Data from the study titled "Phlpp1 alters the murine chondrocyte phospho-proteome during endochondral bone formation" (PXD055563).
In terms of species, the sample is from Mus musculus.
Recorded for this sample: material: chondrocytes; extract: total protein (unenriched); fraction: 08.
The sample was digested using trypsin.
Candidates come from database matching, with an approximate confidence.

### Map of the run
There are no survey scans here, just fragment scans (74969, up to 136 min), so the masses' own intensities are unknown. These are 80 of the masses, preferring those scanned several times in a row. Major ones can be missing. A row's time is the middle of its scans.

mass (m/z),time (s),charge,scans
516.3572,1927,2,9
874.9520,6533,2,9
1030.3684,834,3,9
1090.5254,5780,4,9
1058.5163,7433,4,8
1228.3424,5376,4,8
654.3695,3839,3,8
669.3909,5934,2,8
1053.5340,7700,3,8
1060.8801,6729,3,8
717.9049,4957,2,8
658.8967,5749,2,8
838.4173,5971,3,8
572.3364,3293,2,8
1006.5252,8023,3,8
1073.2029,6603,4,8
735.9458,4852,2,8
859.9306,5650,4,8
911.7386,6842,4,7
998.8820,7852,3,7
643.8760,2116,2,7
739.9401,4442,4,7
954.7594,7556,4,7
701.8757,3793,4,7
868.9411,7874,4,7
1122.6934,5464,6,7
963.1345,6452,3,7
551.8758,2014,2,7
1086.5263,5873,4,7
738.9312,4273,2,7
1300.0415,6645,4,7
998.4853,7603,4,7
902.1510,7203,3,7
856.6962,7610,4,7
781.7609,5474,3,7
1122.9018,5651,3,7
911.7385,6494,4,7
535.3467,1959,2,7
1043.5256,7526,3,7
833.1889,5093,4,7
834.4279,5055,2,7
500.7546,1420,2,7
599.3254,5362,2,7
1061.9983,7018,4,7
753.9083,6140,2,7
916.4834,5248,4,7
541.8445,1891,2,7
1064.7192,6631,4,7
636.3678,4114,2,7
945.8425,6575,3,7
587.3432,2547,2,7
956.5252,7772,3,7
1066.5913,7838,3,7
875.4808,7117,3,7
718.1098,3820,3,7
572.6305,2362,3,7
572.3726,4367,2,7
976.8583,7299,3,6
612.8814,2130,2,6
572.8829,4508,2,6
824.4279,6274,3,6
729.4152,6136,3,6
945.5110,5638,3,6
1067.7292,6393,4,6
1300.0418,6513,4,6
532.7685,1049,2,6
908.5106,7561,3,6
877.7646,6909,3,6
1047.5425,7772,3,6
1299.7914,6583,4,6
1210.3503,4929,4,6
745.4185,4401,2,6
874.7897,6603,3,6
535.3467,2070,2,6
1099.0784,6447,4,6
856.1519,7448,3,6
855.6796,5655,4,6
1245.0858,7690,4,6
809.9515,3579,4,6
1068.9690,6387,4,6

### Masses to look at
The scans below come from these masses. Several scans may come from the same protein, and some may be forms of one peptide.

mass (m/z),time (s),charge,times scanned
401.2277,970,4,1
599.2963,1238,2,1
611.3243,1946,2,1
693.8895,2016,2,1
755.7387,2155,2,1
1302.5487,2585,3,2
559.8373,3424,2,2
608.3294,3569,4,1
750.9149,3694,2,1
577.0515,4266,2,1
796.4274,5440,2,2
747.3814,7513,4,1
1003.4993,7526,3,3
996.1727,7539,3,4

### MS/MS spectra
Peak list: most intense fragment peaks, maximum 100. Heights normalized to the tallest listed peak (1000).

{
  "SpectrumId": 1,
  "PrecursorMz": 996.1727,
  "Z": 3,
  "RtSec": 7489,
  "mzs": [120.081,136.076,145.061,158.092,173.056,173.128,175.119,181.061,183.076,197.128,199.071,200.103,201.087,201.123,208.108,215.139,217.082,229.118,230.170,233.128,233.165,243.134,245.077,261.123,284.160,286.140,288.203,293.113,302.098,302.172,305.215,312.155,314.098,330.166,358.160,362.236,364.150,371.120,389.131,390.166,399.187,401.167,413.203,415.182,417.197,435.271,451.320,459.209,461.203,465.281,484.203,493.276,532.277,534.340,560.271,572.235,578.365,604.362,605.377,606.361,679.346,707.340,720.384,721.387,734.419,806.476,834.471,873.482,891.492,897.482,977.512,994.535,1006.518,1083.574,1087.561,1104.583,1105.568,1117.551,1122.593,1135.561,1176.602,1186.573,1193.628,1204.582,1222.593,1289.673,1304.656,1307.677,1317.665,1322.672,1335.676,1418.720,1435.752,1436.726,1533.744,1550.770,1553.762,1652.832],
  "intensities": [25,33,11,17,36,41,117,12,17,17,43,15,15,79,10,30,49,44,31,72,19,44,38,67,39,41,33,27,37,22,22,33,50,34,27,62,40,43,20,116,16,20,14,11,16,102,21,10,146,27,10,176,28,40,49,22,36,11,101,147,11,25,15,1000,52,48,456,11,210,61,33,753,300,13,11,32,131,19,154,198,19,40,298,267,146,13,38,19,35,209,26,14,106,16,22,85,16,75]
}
Peak annotations:
175.12 → y1 +R
288.20 → y2 +L
435.27 → y3 +F
534.34 → y4 +V
605.38 → y5 +A
734.42 → y6 +E
897.48 → y7 +Y
994.54 → y8 +P
1122.59 → y9 +Q
1193.63 → y10 +A
1322.67 → y11 +E
1435.75 → y12 +L
1550.77 → y13 +D
362.24 → b1 +[TMTpro]-G
493.28 → b2 +M
606.36 → b3 +L
721.39 → b4 +D
834.47 → b5 +I
891.49 → b6 +G
1006.52 → b7 +D
1135.56 → b8 +E
1222.59 → b9 +S
1335.68 → b10 +L
1436.73 → b11 +T
158.09 → y1-NH3
977.51 → y8-NH3
1104.58 → y9-H2O
1105.57 → y9-NH3
1176.60 → y10-NH3
1304.66 → y11-H2O
873.48 → b6-H2O
1117.55 → b8-H2O
1204.58 → b9-H2O
1317.67 → b10-H2O
1418.72 → b11-H2O
1533.74 → b12-H2O
465.28 → a2
578.37 → a3
806.48 → a5
1307.68 → a10
145.06 → internal GD-CO
173.06 → internal GD
173.13 → internal SL-CO
183.08 → internal EA-H2O
197.13 → internal LT-H2O
199.07 → internal ES-H2O
200.10 → internal AQ
201.09 → internal EA
201.12 → internal SL
215.14 → internal LT
217.08 → internal ES
229.12 → internal LD
233.13 → internal PY-CO
243.13 → internal LE
245.08 → internal DE
261.12 → internal PY
284.16 → internal SLT-H2O
286.14 → internal DIG
293.11 → internal YE
302.10 → internal GDE
302.17 → internal SLT
312.16 → internal ESL-H2O
330.17 → internal ESL
358.16 → internal DLE
364.15 → internal YEA
389.13 → internal GDES
390.17 → internal PYE
401.17 → internal DIGD
415.18 → internal IGDE
417.20 → internal SLTD
459.21 → internal TDLE
461.20 → internal PYEA
560.27 → internal PYEAV
707.34 → internal PYEAVF
120.08 → imm(F)
136.08 → imm(Y)
305.22 → intact tag
Sequences that fit:
#1 [TMTpro]-GMLDIGDESLTDLEAQPYEAVFLR - 99%
From: Endoplasmic reticulum protein SC65 (P3h4, Q8K2B0)

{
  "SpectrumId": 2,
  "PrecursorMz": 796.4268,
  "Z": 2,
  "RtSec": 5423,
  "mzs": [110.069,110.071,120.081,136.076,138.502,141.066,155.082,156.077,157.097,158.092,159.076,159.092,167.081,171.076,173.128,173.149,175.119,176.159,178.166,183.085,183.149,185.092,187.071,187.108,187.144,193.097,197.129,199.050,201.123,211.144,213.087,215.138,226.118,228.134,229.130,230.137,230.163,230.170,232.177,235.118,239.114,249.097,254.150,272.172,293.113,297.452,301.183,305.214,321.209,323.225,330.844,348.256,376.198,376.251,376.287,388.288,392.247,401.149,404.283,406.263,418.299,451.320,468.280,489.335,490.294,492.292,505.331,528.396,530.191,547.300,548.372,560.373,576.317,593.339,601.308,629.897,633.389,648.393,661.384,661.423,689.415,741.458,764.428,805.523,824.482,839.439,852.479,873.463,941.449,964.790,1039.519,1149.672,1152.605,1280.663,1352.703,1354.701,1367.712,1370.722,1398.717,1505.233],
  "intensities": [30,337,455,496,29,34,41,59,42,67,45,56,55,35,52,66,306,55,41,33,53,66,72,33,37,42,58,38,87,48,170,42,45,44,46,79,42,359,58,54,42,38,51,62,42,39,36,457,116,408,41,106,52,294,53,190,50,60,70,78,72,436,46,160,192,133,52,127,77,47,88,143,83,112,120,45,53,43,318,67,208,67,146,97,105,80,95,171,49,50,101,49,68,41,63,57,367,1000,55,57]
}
Peak annotations:
175.12 → y1 +R
492.29 → y4 +VFA
593.34 → y5 +T
376.25 → b1 +[TMTpro]-A
489.34 → b2 +L
560.37 → b3 +A
689.42 → b4 +E
852.48 → b5 +Y
158.09 → y1-NH3
229.13 → y2-NH3
376.20 → y3-NH3
576.32 → y5-NH3
839.44 → y7-CH4SO
1039.52 → y9-CH4SO
1152.61 → y10-CH4SO
348.26 → a1
661.42 → a4
824.48 → a5
764.43 → precursor-CH4SO²⁺
120.08 → imm(F)
136.08 → imm(Y)
305.21 → intact tag
Sequences that fit:
#1 [TMTpro]-ALAEYM[Oxidation]TVFAR - 99%
From: Endoplasmic reticulum protein SC65 (P3h4, Q8K2B0)

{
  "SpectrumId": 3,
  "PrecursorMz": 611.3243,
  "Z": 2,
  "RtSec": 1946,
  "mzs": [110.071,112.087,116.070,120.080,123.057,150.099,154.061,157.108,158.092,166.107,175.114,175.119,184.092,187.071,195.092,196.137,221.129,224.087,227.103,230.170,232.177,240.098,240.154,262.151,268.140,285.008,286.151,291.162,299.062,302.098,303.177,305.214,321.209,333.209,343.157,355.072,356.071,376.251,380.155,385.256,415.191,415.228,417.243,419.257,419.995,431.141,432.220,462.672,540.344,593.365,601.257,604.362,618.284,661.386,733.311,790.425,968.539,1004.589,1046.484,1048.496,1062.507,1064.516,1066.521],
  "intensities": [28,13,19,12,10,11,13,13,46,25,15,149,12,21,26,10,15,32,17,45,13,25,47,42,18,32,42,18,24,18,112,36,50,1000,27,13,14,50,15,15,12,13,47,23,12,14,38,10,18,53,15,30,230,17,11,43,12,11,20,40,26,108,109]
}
Peak annotations:
175.12 → y1 +R
303.18 → y2 +Q
432.22 → y3 +E
618.28 → y5 +GE
733.31 → y6 +D
376.25 → b1 +[TMTpro]-A
604.36 → b3 +ID
661.39 → b4 +G
790.43 → b5 +E
157.11 → y1-H2O
158.09 → y1-NH3
286.15 → y2-NH3
415.19 → y3-NH3
601.26 → y5-NH3
302.10 → internal DGE
431.14 → internal DGEE
112.09 → imm(R-NH3)
305.21 → intact tag
Sequences that fit:
#1 [TMTpro]-AIDGEEQR - 99%
From: Transcriptional regulator ATRX (Atrx, Q61687)

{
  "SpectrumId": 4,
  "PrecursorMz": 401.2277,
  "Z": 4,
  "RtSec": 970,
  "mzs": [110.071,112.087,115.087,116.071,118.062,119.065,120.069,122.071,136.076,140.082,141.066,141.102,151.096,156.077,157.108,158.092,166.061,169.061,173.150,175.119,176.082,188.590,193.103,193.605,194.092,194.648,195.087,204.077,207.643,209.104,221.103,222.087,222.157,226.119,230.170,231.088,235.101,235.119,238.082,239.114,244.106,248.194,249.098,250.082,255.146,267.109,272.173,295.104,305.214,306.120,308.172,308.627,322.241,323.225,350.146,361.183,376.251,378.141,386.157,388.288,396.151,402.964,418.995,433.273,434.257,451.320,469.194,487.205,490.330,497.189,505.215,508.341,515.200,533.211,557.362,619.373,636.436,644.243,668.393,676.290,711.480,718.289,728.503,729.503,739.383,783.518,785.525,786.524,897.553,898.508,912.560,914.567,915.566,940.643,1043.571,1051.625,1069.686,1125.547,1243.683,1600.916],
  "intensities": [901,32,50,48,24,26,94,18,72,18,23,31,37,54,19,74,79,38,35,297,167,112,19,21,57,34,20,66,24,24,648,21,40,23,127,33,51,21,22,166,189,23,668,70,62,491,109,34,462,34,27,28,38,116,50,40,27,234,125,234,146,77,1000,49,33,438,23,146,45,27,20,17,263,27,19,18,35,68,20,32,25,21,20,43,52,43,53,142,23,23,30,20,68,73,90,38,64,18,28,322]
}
Peak annotations:
451.32 → y1 +K[TMTpro]
940.64 → y3 +GK[TMTpro]
1069.69 → y4 +E
668.39 → y6²⁺ +EH
267.11 → b2 +EH
396.15 → b3 +E
533.21 → b4 +H
249.10 → b2-H2O
378.14 → b3-H2O
515.20 → b4-H2O
644.24 → b5-H2O
239.11 → a2
505.22 → a4
619.37 → internal EGK[TMTpro]
110.07 → imm(H)
305.21 → intact tag
Sequences that fit:
#1 EHEHEGK[TMTpro]K[TMTpro] - 99%
From: SNW domain-containing protein 1 (Snw1, Q9CSN1)

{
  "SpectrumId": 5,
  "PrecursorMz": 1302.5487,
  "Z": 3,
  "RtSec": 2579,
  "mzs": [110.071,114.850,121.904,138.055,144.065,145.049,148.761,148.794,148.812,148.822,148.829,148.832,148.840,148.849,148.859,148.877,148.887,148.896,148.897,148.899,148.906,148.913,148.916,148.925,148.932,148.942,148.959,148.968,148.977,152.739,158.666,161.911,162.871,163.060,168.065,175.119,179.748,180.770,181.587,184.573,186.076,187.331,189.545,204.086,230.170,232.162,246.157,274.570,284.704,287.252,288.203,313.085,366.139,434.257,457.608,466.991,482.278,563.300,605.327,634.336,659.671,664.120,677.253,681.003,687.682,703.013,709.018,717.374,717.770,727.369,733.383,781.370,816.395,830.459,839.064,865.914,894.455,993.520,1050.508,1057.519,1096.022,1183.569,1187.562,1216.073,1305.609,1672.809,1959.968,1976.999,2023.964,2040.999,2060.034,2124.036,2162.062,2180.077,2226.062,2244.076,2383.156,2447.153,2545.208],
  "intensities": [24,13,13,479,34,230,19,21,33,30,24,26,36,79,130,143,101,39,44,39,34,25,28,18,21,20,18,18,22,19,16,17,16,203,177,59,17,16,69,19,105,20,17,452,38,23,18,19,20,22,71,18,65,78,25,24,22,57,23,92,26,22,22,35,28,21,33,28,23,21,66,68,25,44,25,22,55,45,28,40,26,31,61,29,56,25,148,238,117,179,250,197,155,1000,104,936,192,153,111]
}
Peak annotations:
175.12 → y1 +R
288.20 → y2 +L
605.33 → y5 +TSE
733.38 → y6 +Q
434.26 → b1 +[TMTpro]-E
563.30 → b2 +E
634.34 → b3 +A
781.37 → b4 +M[Oxidation]
894.46 → b5 +L
1057.52 → b6 +Y
717.37 → b4-CH4SO
830.46 → b5-CH4SO
993.52 → b6-CH4SO
138.06 → HexNAc fragment oxonium
144.07 → HexNAc fragment oxonium
168.07 → HexNAc-2H2O oxonium
186.08 → HexNAc-H2O oxonium
204.09 → HexNAc oxonium
366.14 → HexHexNAc oxonium
681.00 → Y0³⁺
816.40 → Y2³⁺
2041.00 → Y0
2244.08 → Y1
2447.15 → Y2
110.07 → imm(H)
Sequences that fit:
#1 [TMTpro]-EEAM[Oxidation]LYHN[Glycan:HexNAc2Hex9]QTSELR - 90%
From: Endoplasmic reticulum protein SC65 (P3h4, Q8K2B0)

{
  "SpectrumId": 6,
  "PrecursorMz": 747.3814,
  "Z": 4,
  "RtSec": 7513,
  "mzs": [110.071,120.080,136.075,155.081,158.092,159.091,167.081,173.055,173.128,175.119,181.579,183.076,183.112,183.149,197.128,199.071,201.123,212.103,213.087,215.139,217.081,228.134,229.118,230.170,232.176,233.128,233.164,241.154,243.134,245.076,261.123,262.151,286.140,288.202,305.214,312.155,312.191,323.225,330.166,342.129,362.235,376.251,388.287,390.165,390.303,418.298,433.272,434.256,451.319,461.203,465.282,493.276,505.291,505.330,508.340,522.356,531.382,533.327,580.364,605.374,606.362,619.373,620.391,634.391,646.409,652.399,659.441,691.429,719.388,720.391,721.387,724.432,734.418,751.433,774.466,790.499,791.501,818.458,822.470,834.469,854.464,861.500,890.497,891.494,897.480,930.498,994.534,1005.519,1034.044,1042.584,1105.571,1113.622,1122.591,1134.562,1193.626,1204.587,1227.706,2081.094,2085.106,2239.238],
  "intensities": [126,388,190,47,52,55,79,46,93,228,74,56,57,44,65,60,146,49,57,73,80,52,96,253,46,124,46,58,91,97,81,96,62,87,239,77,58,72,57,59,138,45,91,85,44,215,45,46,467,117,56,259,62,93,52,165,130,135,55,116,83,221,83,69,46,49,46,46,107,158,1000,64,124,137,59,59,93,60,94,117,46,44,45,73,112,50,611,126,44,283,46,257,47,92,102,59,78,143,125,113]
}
The same neutral mass as scan 1, in a different charge state and at about the same time. The peaks in common include scan 1's y1, y2, y5, y6, y7, y8, y9 and y10.
Peak annotations:
175.12 → y1 +R
288.20 → y2 +L
605.37 → y5 +AVF
734.42 → y6 +E
897.48 → y7 +Y
994.53 → y8 +P
1122.59 → y9 +Q
1193.63 → y10 +A
362.24 → b1 +[TMTpro]-G
493.28 → b2 +M
606.36 → b3 +L
721.39 → b4 +D
834.47 → b5 +I
891.49 → b6 +G
158.09 → y1-NH3
1105.57 → y9-NH3
1204.59 → b9-H2O
465.28 → a2
286.14 → internal DIG
312.16 → internal ESL-H2O
330.17 → internal ESL
390.17 → internal PYE
461.20 → internal PYEA
120.08 → imm(F)
136.08 → imm(Y)
305.21 → intact tag
Sequences that fit:
#1 [TMTpro]-GMLDIGDESLTDLEAQPYEAVFLR - 99%
From: Endoplasmic reticulum protein SC65 (P3h4, Q8K2B0)

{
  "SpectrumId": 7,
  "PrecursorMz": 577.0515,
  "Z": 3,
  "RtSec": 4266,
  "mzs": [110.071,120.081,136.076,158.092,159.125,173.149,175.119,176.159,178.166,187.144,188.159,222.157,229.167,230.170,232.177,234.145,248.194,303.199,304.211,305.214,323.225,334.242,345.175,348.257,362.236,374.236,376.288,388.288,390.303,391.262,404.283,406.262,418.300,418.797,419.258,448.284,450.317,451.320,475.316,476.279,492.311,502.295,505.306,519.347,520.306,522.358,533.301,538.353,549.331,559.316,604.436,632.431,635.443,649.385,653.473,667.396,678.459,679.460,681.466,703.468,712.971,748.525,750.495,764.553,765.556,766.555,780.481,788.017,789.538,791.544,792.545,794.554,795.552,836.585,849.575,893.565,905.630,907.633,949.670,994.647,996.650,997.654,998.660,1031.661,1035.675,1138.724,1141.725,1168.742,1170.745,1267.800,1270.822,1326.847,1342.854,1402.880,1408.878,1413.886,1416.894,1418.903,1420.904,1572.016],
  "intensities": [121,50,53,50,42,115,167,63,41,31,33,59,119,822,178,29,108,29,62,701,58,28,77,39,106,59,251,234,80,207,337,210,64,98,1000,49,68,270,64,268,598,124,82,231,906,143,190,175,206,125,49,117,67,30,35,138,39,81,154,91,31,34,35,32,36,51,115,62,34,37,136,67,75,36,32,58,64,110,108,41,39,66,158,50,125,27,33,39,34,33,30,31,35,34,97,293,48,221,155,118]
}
Peak annotations:
451.32 → y1 +K[TMTpro]
538.35 → y2 +S
667.40 → y3 +E
780.48 → y4 +I
893.57 → y5 +L
404.28 → b1 +[TMTpro]-V
836.59 → b2 +K[TMTpro]
418.80 → b2²⁺
949.67 → b3 +L
649.39 → y3-H2O
376.29 → a1
305.21 → intact tag
Sequences that fit:
#1 [TMTpro]-VK[TMTpro]LIESK[TMTpro] - 90%
From: Thioredoxin (Txn, P10639) (or a close relative)

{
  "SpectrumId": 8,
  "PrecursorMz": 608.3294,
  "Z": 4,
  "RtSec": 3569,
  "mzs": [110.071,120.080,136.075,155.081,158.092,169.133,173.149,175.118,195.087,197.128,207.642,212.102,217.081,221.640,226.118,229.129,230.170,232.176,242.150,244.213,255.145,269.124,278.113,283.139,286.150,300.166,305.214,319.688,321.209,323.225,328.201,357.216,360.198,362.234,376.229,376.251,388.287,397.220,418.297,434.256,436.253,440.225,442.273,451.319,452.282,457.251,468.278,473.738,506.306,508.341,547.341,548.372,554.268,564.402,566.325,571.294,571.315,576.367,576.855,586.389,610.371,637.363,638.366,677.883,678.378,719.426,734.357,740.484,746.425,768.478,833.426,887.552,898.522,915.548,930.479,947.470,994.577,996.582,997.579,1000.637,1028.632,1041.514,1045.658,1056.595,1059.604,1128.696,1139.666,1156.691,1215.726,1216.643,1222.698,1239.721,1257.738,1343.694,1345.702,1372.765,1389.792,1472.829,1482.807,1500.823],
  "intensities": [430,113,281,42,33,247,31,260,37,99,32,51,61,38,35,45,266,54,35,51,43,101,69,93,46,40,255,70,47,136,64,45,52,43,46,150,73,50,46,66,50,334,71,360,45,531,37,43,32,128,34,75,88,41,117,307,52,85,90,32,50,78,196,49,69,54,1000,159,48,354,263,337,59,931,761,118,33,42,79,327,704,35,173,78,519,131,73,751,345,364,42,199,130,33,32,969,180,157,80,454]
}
Peak annotations:
175.12 → y1 +R
360.20 → y3 +GQ
457.25 → y4 +P
229.13 → y4²⁺
571.29 → y5 +N
286.15 → y5²⁺
734.36 → y6 +Y
328.20 → b3²⁺ +[TMTpro]-RGH
768.48 → b4 +I
915.55 → b5 +F
566.33 → b12³⁺
158.09 → y1-NH3
440.23 → y4-NH3
554.27 → y5-NH3
638.37 → b3-NH3
319.69 → b3-NH3²⁺
376.23 → b4-NH3²⁺
898.52 → b5-NH3
740.48 → a4
887.55 → a5
269.12 → internal NPG
283.14 → internal PGQ
110.07 → imm(H)
120.08 → imm(F)
136.08 → imm(Y)
305.21 → intact tag
Sequences that fit:
#1 [TMTpro]-RGHIFVQTDQPIYNPGQR - 90%
From: Complement C4-A (C4a, A0AAQ4VMX2) (or a close relative)

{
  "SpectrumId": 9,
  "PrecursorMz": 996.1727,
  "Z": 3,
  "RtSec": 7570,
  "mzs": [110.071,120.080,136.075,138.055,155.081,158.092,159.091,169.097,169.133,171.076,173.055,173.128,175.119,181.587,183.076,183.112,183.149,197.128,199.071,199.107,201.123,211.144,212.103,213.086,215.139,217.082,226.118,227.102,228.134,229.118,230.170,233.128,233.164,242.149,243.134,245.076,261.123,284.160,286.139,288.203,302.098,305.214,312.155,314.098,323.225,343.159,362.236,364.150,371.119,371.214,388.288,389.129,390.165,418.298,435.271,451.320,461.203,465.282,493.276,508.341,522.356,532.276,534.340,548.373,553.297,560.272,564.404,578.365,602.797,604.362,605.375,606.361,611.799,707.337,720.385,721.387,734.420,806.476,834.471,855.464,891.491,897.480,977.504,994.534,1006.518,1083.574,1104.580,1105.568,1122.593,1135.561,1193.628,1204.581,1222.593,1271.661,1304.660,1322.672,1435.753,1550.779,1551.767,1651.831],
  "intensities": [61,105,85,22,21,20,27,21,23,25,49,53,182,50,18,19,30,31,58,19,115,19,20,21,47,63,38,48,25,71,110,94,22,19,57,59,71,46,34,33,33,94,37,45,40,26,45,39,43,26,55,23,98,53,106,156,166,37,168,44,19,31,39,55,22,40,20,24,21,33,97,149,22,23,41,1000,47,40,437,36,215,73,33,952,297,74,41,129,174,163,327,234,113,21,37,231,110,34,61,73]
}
Same precursor as scan 1. Shared peaks include scan 1's y6, y7, y8, y9, y10, y11, y12 and y13.
Peak annotations:
175.12 → y1 +R
288.20 → y2 +L
435.27 → y3 +F
534.34 → y4 +V
605.38 → y5 +A
734.42 → y6 +E
897.48 → y7 +Y
994.53 → y8 +P
1122.59 → y9 +Q
1193.63 → y10 +A
1322.67 → y11 +E
1435.75 → y12 +L
1550.78 → y13 +D
1651.83 → y14 +T
362.24 → b1 +[TMTpro]-G
493.28 → b2 +M
606.36 → b3 +L
721.39 → b4 +D
834.47 → b5 +I
891.49 → b6 +G
1006.52 → b7 +D
1135.56 → b8 +E
1222.59 → b9 +S
158.09 → y1-NH3
977.50 → y8-NH3
1104.58 → y9-H2O
1105.57 → y9-NH3
1304.66 → y11-H2O
1204.58 → b9-H2O
465.28 → a2
578.37 → a3
806.48 → a5
173.06 → internal GD
173.13 → internal SL-CO
183.11 → internal SL-H2O
197.13 → internal LT-H2O
199.07 → internal ES-H2O
201.12 → internal SL
215.14 → internal LT
217.08 → internal ES
226.12 → internal QP
229.12 → internal LD
233.13 → internal PY-CO
243.13 → internal LE
245.08 → internal DE
261.12 → internal PY
286.14 → internal DIG
302.10 → internal GDE
364.15 → internal YEA
389.13 → internal GDES
390.17 → internal PYE
461.20 → internal PYEA
560.27 → internal PYEAV
707.34 → internal PYEAVF
120.08 → imm(F)
136.08 → imm(Y)
305.21 → intact tag
Sequences that fit:
#1 [TMTpro]-GMLDIGDESLTDLEAQPYEAVFLR - 99%
From: Endoplasmic reticulum protein SC65 (P3h4, Q8K2B0)

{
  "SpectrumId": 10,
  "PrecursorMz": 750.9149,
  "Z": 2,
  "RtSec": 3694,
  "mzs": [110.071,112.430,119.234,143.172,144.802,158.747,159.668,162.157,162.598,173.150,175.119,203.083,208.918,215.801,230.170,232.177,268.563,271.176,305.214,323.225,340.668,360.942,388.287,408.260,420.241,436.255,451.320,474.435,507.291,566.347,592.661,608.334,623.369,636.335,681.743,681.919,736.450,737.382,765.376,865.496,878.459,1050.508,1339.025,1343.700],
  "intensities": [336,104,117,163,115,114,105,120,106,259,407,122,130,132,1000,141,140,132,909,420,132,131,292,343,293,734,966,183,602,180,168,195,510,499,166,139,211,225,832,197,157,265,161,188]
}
Peak annotations:
451.32 → y1 +K[TMTpro]
566.35 → y2 +D
623.37 → y3 +G
736.45 → y4 +I
865.50 → y5 +E
436.26 → b1 +[TMTpro]-M
507.29 → b2 +A
636.34 → b3 +E
765.38 → b4 +E
878.46 → b5 +I
1050.51 → b7 +GD
408.26 → a1
608.33 → a3
737.38 → a4
305.21 → intact tag
Sequences that fit:
#1 [TMTpro]-MAEEIGDK[TMTpro] - 99%
From: Transcriptional regulator ATRX (Atrx, Q61687)

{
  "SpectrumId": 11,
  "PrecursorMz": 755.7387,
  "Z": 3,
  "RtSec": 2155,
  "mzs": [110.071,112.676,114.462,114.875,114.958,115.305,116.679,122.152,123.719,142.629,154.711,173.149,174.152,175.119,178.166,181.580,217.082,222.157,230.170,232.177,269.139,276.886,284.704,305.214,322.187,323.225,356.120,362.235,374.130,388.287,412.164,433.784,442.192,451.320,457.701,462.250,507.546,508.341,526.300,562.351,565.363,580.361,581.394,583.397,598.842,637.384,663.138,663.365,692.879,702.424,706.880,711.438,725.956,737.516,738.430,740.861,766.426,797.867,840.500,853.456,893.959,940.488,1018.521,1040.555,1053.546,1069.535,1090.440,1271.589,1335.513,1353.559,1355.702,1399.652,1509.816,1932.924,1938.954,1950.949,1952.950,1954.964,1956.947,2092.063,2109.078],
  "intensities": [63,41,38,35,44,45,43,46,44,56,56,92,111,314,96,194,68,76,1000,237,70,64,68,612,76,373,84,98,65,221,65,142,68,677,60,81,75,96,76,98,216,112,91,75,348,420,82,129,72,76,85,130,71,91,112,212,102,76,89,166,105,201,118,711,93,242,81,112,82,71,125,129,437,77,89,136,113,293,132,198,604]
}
Peak annotations:
451.32 → y1 +K[TMTpro]
580.36 → y2 +E
637.38 → y3 +G
766.43 → y4 +E
853.46 → y5 +S
940.49 → y6 +S
1069.54 → y7 +E
1271.59 → y9 +SD
1399.65 → y10 +Q
737.52 → b1 +[TMTpro]-K[TMTpro]
433.78 → b2²⁺ +E
598.84 → b5²⁺ +QSD
663.37 → b6²⁺ +E
706.88 → b7²⁺ +S
562.35 → y2-H2O
305.21 → intact tag
Sequences that fit:
#1 [TMTpro]-K[TMTpro]EQSDESSEGEK[TMTpro] - 99%
From: Transcriptional regulator ATRX (Atrx, Q61687)

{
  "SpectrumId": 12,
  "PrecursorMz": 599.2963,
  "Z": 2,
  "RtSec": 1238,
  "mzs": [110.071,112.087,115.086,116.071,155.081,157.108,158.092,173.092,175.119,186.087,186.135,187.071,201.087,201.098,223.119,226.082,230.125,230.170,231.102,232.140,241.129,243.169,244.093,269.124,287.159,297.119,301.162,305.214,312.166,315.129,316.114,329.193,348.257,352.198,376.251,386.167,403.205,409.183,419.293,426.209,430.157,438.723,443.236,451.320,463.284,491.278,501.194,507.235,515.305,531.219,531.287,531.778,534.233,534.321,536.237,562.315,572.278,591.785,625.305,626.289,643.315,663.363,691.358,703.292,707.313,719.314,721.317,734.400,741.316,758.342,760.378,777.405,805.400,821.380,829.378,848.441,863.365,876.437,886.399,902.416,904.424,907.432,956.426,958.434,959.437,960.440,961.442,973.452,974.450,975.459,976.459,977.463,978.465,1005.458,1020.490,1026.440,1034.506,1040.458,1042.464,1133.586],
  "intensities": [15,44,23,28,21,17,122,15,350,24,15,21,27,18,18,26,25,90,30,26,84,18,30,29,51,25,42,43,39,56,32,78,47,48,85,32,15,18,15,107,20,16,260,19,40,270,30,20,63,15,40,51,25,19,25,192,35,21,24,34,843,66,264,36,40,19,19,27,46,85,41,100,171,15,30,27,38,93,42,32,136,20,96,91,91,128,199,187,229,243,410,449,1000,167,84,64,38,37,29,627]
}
Peak annotations:
175.12 → y1 +R
507.24 → y4 +NAM[Oxidation]
707.31 → y6 +AE
376.25 → b1 +[TMTpro]-A
491.28 → b2 +D
562.32 → b3 +A
691.36 → b4 +E
805.40 → b5 +N
876.44 → b6 +A
157.11 → y1-H2O
158.09 → y1-NH3
329.19 → y3-CH4SO
443.24 → y4-CH4SO
572.28 → y5-CH4SO
643.32 → y6-CH4SO
758.34 → y7-CH4SO
1005.46 → b7-H2O
348.26 → a1
463.28 → a2
534.32 → a3
663.36 → a4
777.41 → a5
848.44 → a6
112.09 → imm(R-NH3)
305.21 → intact tag
Sequences that fit:
#1 [TMTpro]-ADAENAM[Oxidation]R - 99%
From: Nuclear cap-binding protein subunit 2 (Ncbp2, Q9CQ49)

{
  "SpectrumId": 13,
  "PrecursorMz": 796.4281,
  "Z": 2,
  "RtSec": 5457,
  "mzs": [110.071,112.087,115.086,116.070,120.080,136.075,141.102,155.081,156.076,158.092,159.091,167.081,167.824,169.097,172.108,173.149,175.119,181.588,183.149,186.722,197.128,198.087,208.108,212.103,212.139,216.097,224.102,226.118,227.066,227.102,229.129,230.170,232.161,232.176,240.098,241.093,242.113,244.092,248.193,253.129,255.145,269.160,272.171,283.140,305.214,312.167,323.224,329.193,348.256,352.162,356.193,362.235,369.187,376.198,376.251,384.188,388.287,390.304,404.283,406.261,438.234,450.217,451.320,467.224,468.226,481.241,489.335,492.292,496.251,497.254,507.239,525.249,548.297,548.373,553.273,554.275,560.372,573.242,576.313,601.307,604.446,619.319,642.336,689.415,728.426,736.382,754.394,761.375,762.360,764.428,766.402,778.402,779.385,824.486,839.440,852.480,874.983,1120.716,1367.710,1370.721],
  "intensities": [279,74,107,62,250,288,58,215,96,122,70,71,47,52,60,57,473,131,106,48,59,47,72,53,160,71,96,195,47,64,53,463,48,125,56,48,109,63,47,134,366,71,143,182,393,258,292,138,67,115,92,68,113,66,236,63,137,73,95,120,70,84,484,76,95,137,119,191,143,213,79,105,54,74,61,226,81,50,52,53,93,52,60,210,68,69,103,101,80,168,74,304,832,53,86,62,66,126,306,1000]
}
The same precursor as scan 2. Shared peaks include scan 2's b1, b2, b3, b4, b5, y1 and y4.
Peak annotations:
175.12 → y1 +R
492.29 → y4 +VFA
376.25 → b1 +[TMTpro]-A
489.34 → b2 +L
560.37 → b3 +A
689.42 → b4 +E
852.48 → b5 +Y
158.09 → y1-NH3
229.13 → y2-NH3
376.20 → y3-NH3
576.31 → y5-NH3
839.44 → y7-CH4SO
348.26 → a1
824.49 → a5
764.43 → precursor-CH4SO²⁺
112.09 → imm(R-NH3)
120.08 → imm(F)
136.08 → imm(Y)
305.21 → intact tag
Sequences that fit:
#1 [TMTpro]-ALAEYM[Oxidation]TVFAR - 99%
From: Endoplasmic reticulum protein SC65 (P3h4, Q8K2B0)

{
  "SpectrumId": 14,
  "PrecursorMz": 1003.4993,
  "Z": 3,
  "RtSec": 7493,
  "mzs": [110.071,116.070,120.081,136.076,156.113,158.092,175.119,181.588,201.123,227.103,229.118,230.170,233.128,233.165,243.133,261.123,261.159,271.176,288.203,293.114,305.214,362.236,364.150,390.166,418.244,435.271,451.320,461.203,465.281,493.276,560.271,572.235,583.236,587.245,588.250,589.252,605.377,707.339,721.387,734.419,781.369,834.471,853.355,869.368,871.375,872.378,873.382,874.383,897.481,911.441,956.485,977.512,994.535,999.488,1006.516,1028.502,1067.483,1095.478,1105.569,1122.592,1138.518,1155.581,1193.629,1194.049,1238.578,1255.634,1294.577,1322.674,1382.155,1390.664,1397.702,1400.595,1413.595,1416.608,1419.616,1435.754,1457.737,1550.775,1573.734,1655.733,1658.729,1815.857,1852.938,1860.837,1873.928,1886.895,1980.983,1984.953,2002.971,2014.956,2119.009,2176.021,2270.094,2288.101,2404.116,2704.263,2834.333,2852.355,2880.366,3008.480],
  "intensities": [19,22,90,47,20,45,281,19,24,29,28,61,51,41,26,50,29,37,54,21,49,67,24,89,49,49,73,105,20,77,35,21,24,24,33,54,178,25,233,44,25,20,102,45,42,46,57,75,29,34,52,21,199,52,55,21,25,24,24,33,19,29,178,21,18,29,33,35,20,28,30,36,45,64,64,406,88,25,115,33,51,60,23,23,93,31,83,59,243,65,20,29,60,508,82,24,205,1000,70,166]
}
Compared with scan 6, the neutral mass is about 21.98 Da heavier. Shared peaks include that scan's y1, y2, y5, y6, y7, y8, y9 and y10.
Peak annotations:
175.12 → y1 +R
288.20 → y2 +L
435.27 → y3 +F
605.38 → y5 +AV
734.42 → y6 +E
897.48 → y7 +Y
994.54 → y8 +P
1122.59 → y9 +Q
1193.63 → y10 +A
1322.67 → y11 +E
1435.75 → y12 +L
1873.93 → y16
2002.97 → y17 +E
2288.10 → y20 +IGD
362.24 → b1 +[TMTpro]-G
493.28 → b2 +M
721.39 → b4 +LD
834.47 → b5 +I
1006.52 → b7 +GD
1573.73 → b12
1815.86 → b14 +LE
1886.90 → b15 +A
2014.96 → b16 +Q
2404.12 → b19 +PYE
158.09 → y1-NH3
271.18 → y2-NH3
418.24 → y3-NH3
977.51 → y8-NH3
1105.57 → y9-NH3
1984.95 → y17-H2O
2270.09 → y20-H2O
2704.26 → b22-NH3
465.28 → a2
3008.48 → precursor
201.12 → internal SL
229.12 → internal LD
233.13 → internal PY-CO
233.17 → internal FL-CO
243.13 → internal LE
261.12 → internal PY
261.16 → internal FL
293.11 → internal YE
364.15 → internal YEA
390.17 → internal PYE
461.20 → internal PYEA
560.27 → internal PYEAV
707.34 → internal PYEAVF
120.08 → imm(F)
136.08 → imm(Y)
305.21 → intact tag
Sequences that fit:
#1 [TMTpro]-GMLDIGDESLTDLEAQPYEAVFLR, carrying a sodium ion in place of a proton (+21.982 Da) at an undetermined site - 90%
From: Endoplasmic reticulum protein SC65 (P3h4, Q8K2B0)

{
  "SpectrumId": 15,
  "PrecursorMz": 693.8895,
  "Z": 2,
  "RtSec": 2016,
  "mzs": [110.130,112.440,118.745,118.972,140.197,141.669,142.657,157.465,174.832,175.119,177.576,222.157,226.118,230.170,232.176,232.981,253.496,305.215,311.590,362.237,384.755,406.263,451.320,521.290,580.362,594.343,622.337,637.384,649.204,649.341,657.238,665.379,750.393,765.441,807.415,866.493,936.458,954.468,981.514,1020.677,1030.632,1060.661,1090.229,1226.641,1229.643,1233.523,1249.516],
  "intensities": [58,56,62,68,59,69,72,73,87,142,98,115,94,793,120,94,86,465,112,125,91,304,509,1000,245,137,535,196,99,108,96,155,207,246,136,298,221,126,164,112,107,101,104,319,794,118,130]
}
Peak annotations:
451.32 → y1 +K[TMTpro]
580.36 → y2 +E
637.38 → y3 +G
765.44 → y5 +AG
866.49 → y6 +T
981.51 → y7 +D
406.26 → b1 +[TMTpro]-T
521.29 → b2 +D
622.34 → b3 +T
750.39 → b5 +AG
807.42 → b6 +G
936.46 → b7 +E
594.34 → a3
305.22 → intact tag
Sequences that fit:
#1 [TMTpro]-TDTAGGEK[TMTpro] - 99%
From: Transcriptional regulator ATRX (Atrx, Q61687)

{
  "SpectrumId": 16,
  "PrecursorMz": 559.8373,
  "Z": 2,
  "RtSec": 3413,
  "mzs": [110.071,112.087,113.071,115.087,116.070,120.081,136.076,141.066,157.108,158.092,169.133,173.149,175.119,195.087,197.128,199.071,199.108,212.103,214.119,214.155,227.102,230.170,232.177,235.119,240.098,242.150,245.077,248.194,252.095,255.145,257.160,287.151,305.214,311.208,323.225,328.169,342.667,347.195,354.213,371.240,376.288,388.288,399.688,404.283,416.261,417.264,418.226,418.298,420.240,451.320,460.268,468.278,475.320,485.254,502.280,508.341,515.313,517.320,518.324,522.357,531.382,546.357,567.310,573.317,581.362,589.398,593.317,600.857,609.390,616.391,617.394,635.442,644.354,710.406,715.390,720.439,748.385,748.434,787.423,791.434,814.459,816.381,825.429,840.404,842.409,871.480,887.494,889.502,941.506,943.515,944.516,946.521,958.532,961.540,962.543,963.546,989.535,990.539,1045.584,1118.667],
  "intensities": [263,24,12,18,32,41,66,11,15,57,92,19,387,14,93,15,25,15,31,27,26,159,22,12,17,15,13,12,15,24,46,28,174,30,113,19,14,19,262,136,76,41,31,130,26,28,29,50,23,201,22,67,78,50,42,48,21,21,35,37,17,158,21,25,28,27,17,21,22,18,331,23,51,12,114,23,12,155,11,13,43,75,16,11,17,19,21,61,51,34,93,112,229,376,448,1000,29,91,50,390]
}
Peak annotations:
175.12 → y1 +R
371.24 → y3 +PV
502.28 → y4 +M
573.32 → y5 +A
644.35 → y6 +A
715.39 → y7 +A
404.28 → b1 +[TMTpro]-V
475.32 → b2 +A
546.36 → b3 +A
617.39 → b4 +A
748.43 → b5 +M
157.11 → y1-H2O
158.09 → y1-NH3
257.16 → y2-NH3
354.21 → y3-NH3
485.25 → y4-NH3
376.29 → a1
589.40 → a4
720.44 → a5
1118.67 → precursor
214.12 → internal AAA
328.17 → internal MPV
112.09 → imm(R-NH3)
305.21 → intact tag
Sequences that fit:
#1 [TMTpro]-VAAAMPVR - 99%
From: SNW domain-containing protein 1 (Snw1, Q9CSN1)

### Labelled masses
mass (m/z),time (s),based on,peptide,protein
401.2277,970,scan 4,EHEHEGK[TMTpro]K[TMTpro],Snw1
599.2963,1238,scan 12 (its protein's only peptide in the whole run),[TMTpro]-ADAENAM[Oxidation]R,Ncbp2 (rests on one peptide)
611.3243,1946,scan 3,[TMTpro]-AIDGEEQR,Atrx
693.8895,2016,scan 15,[TMTpro]-TDTAGGEK[TMTpro],Atrx
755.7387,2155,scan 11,[TMTpro]-K[TMTpro]EQSDESSEGEK[TMTpro],Atrx
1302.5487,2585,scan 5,[TMTpro]-EEAM[Oxidation]LYHN[Glycan:HexNAc2Hex9]QTSELR,P3h4
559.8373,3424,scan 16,[TMTpro]-VAAAMPVR,Snw1
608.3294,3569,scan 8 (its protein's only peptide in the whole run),[TMTpro]-RGHIFVQTDQPIYNPGQR,C4a (or a close relative) (rests on one peptide)
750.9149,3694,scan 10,[TMTpro]-MAEEIGDK[TMTpro],Atrx
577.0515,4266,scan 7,[TMTpro]-VK[TMTpro]LIESK[TMTpro],Txn (or a close relative)
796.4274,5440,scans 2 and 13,[TMTpro]-ALAEYM[Oxidation]TVFAR,P3h4
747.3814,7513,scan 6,[TMTpro]-GMLDIGDESLTDLEAQPYEAVFLR,P3h4
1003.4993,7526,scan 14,"[TMTpro]-GMLDIGDESLTDLEAQPYEAVFLR, carrying a sodium ion in place of a proton (+21.982 Da) at an undetermined site",P3h4
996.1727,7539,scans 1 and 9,[TMTpro]-GMLDIGDESLTDLEAQPYEAVFLR,P3h4

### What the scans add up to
- Scans 1, 2, 5, 6, 9, 13 and 14: 3 peptides of Endoplasmic reticulum protein SC65 (P3h4, Q8K2B0). These scans cover residues 193-216, 236-246 and 360-373 of its 443 residues.
- Scans 3, 10, 11 and 15: 4 peptides of Transcriptional regulator ATRX (Atrx, Q61687). These scans cover residues 469-476, 950-961, 1017-1024 and 2012-2019 of its 2476 residues.
- Scans 4 and 16: 2 peptides of SNW domain-containing protein 1 (Snw1, Q9CSN1). These scans cover residues 159-166 and 525-532 of its 536 residues.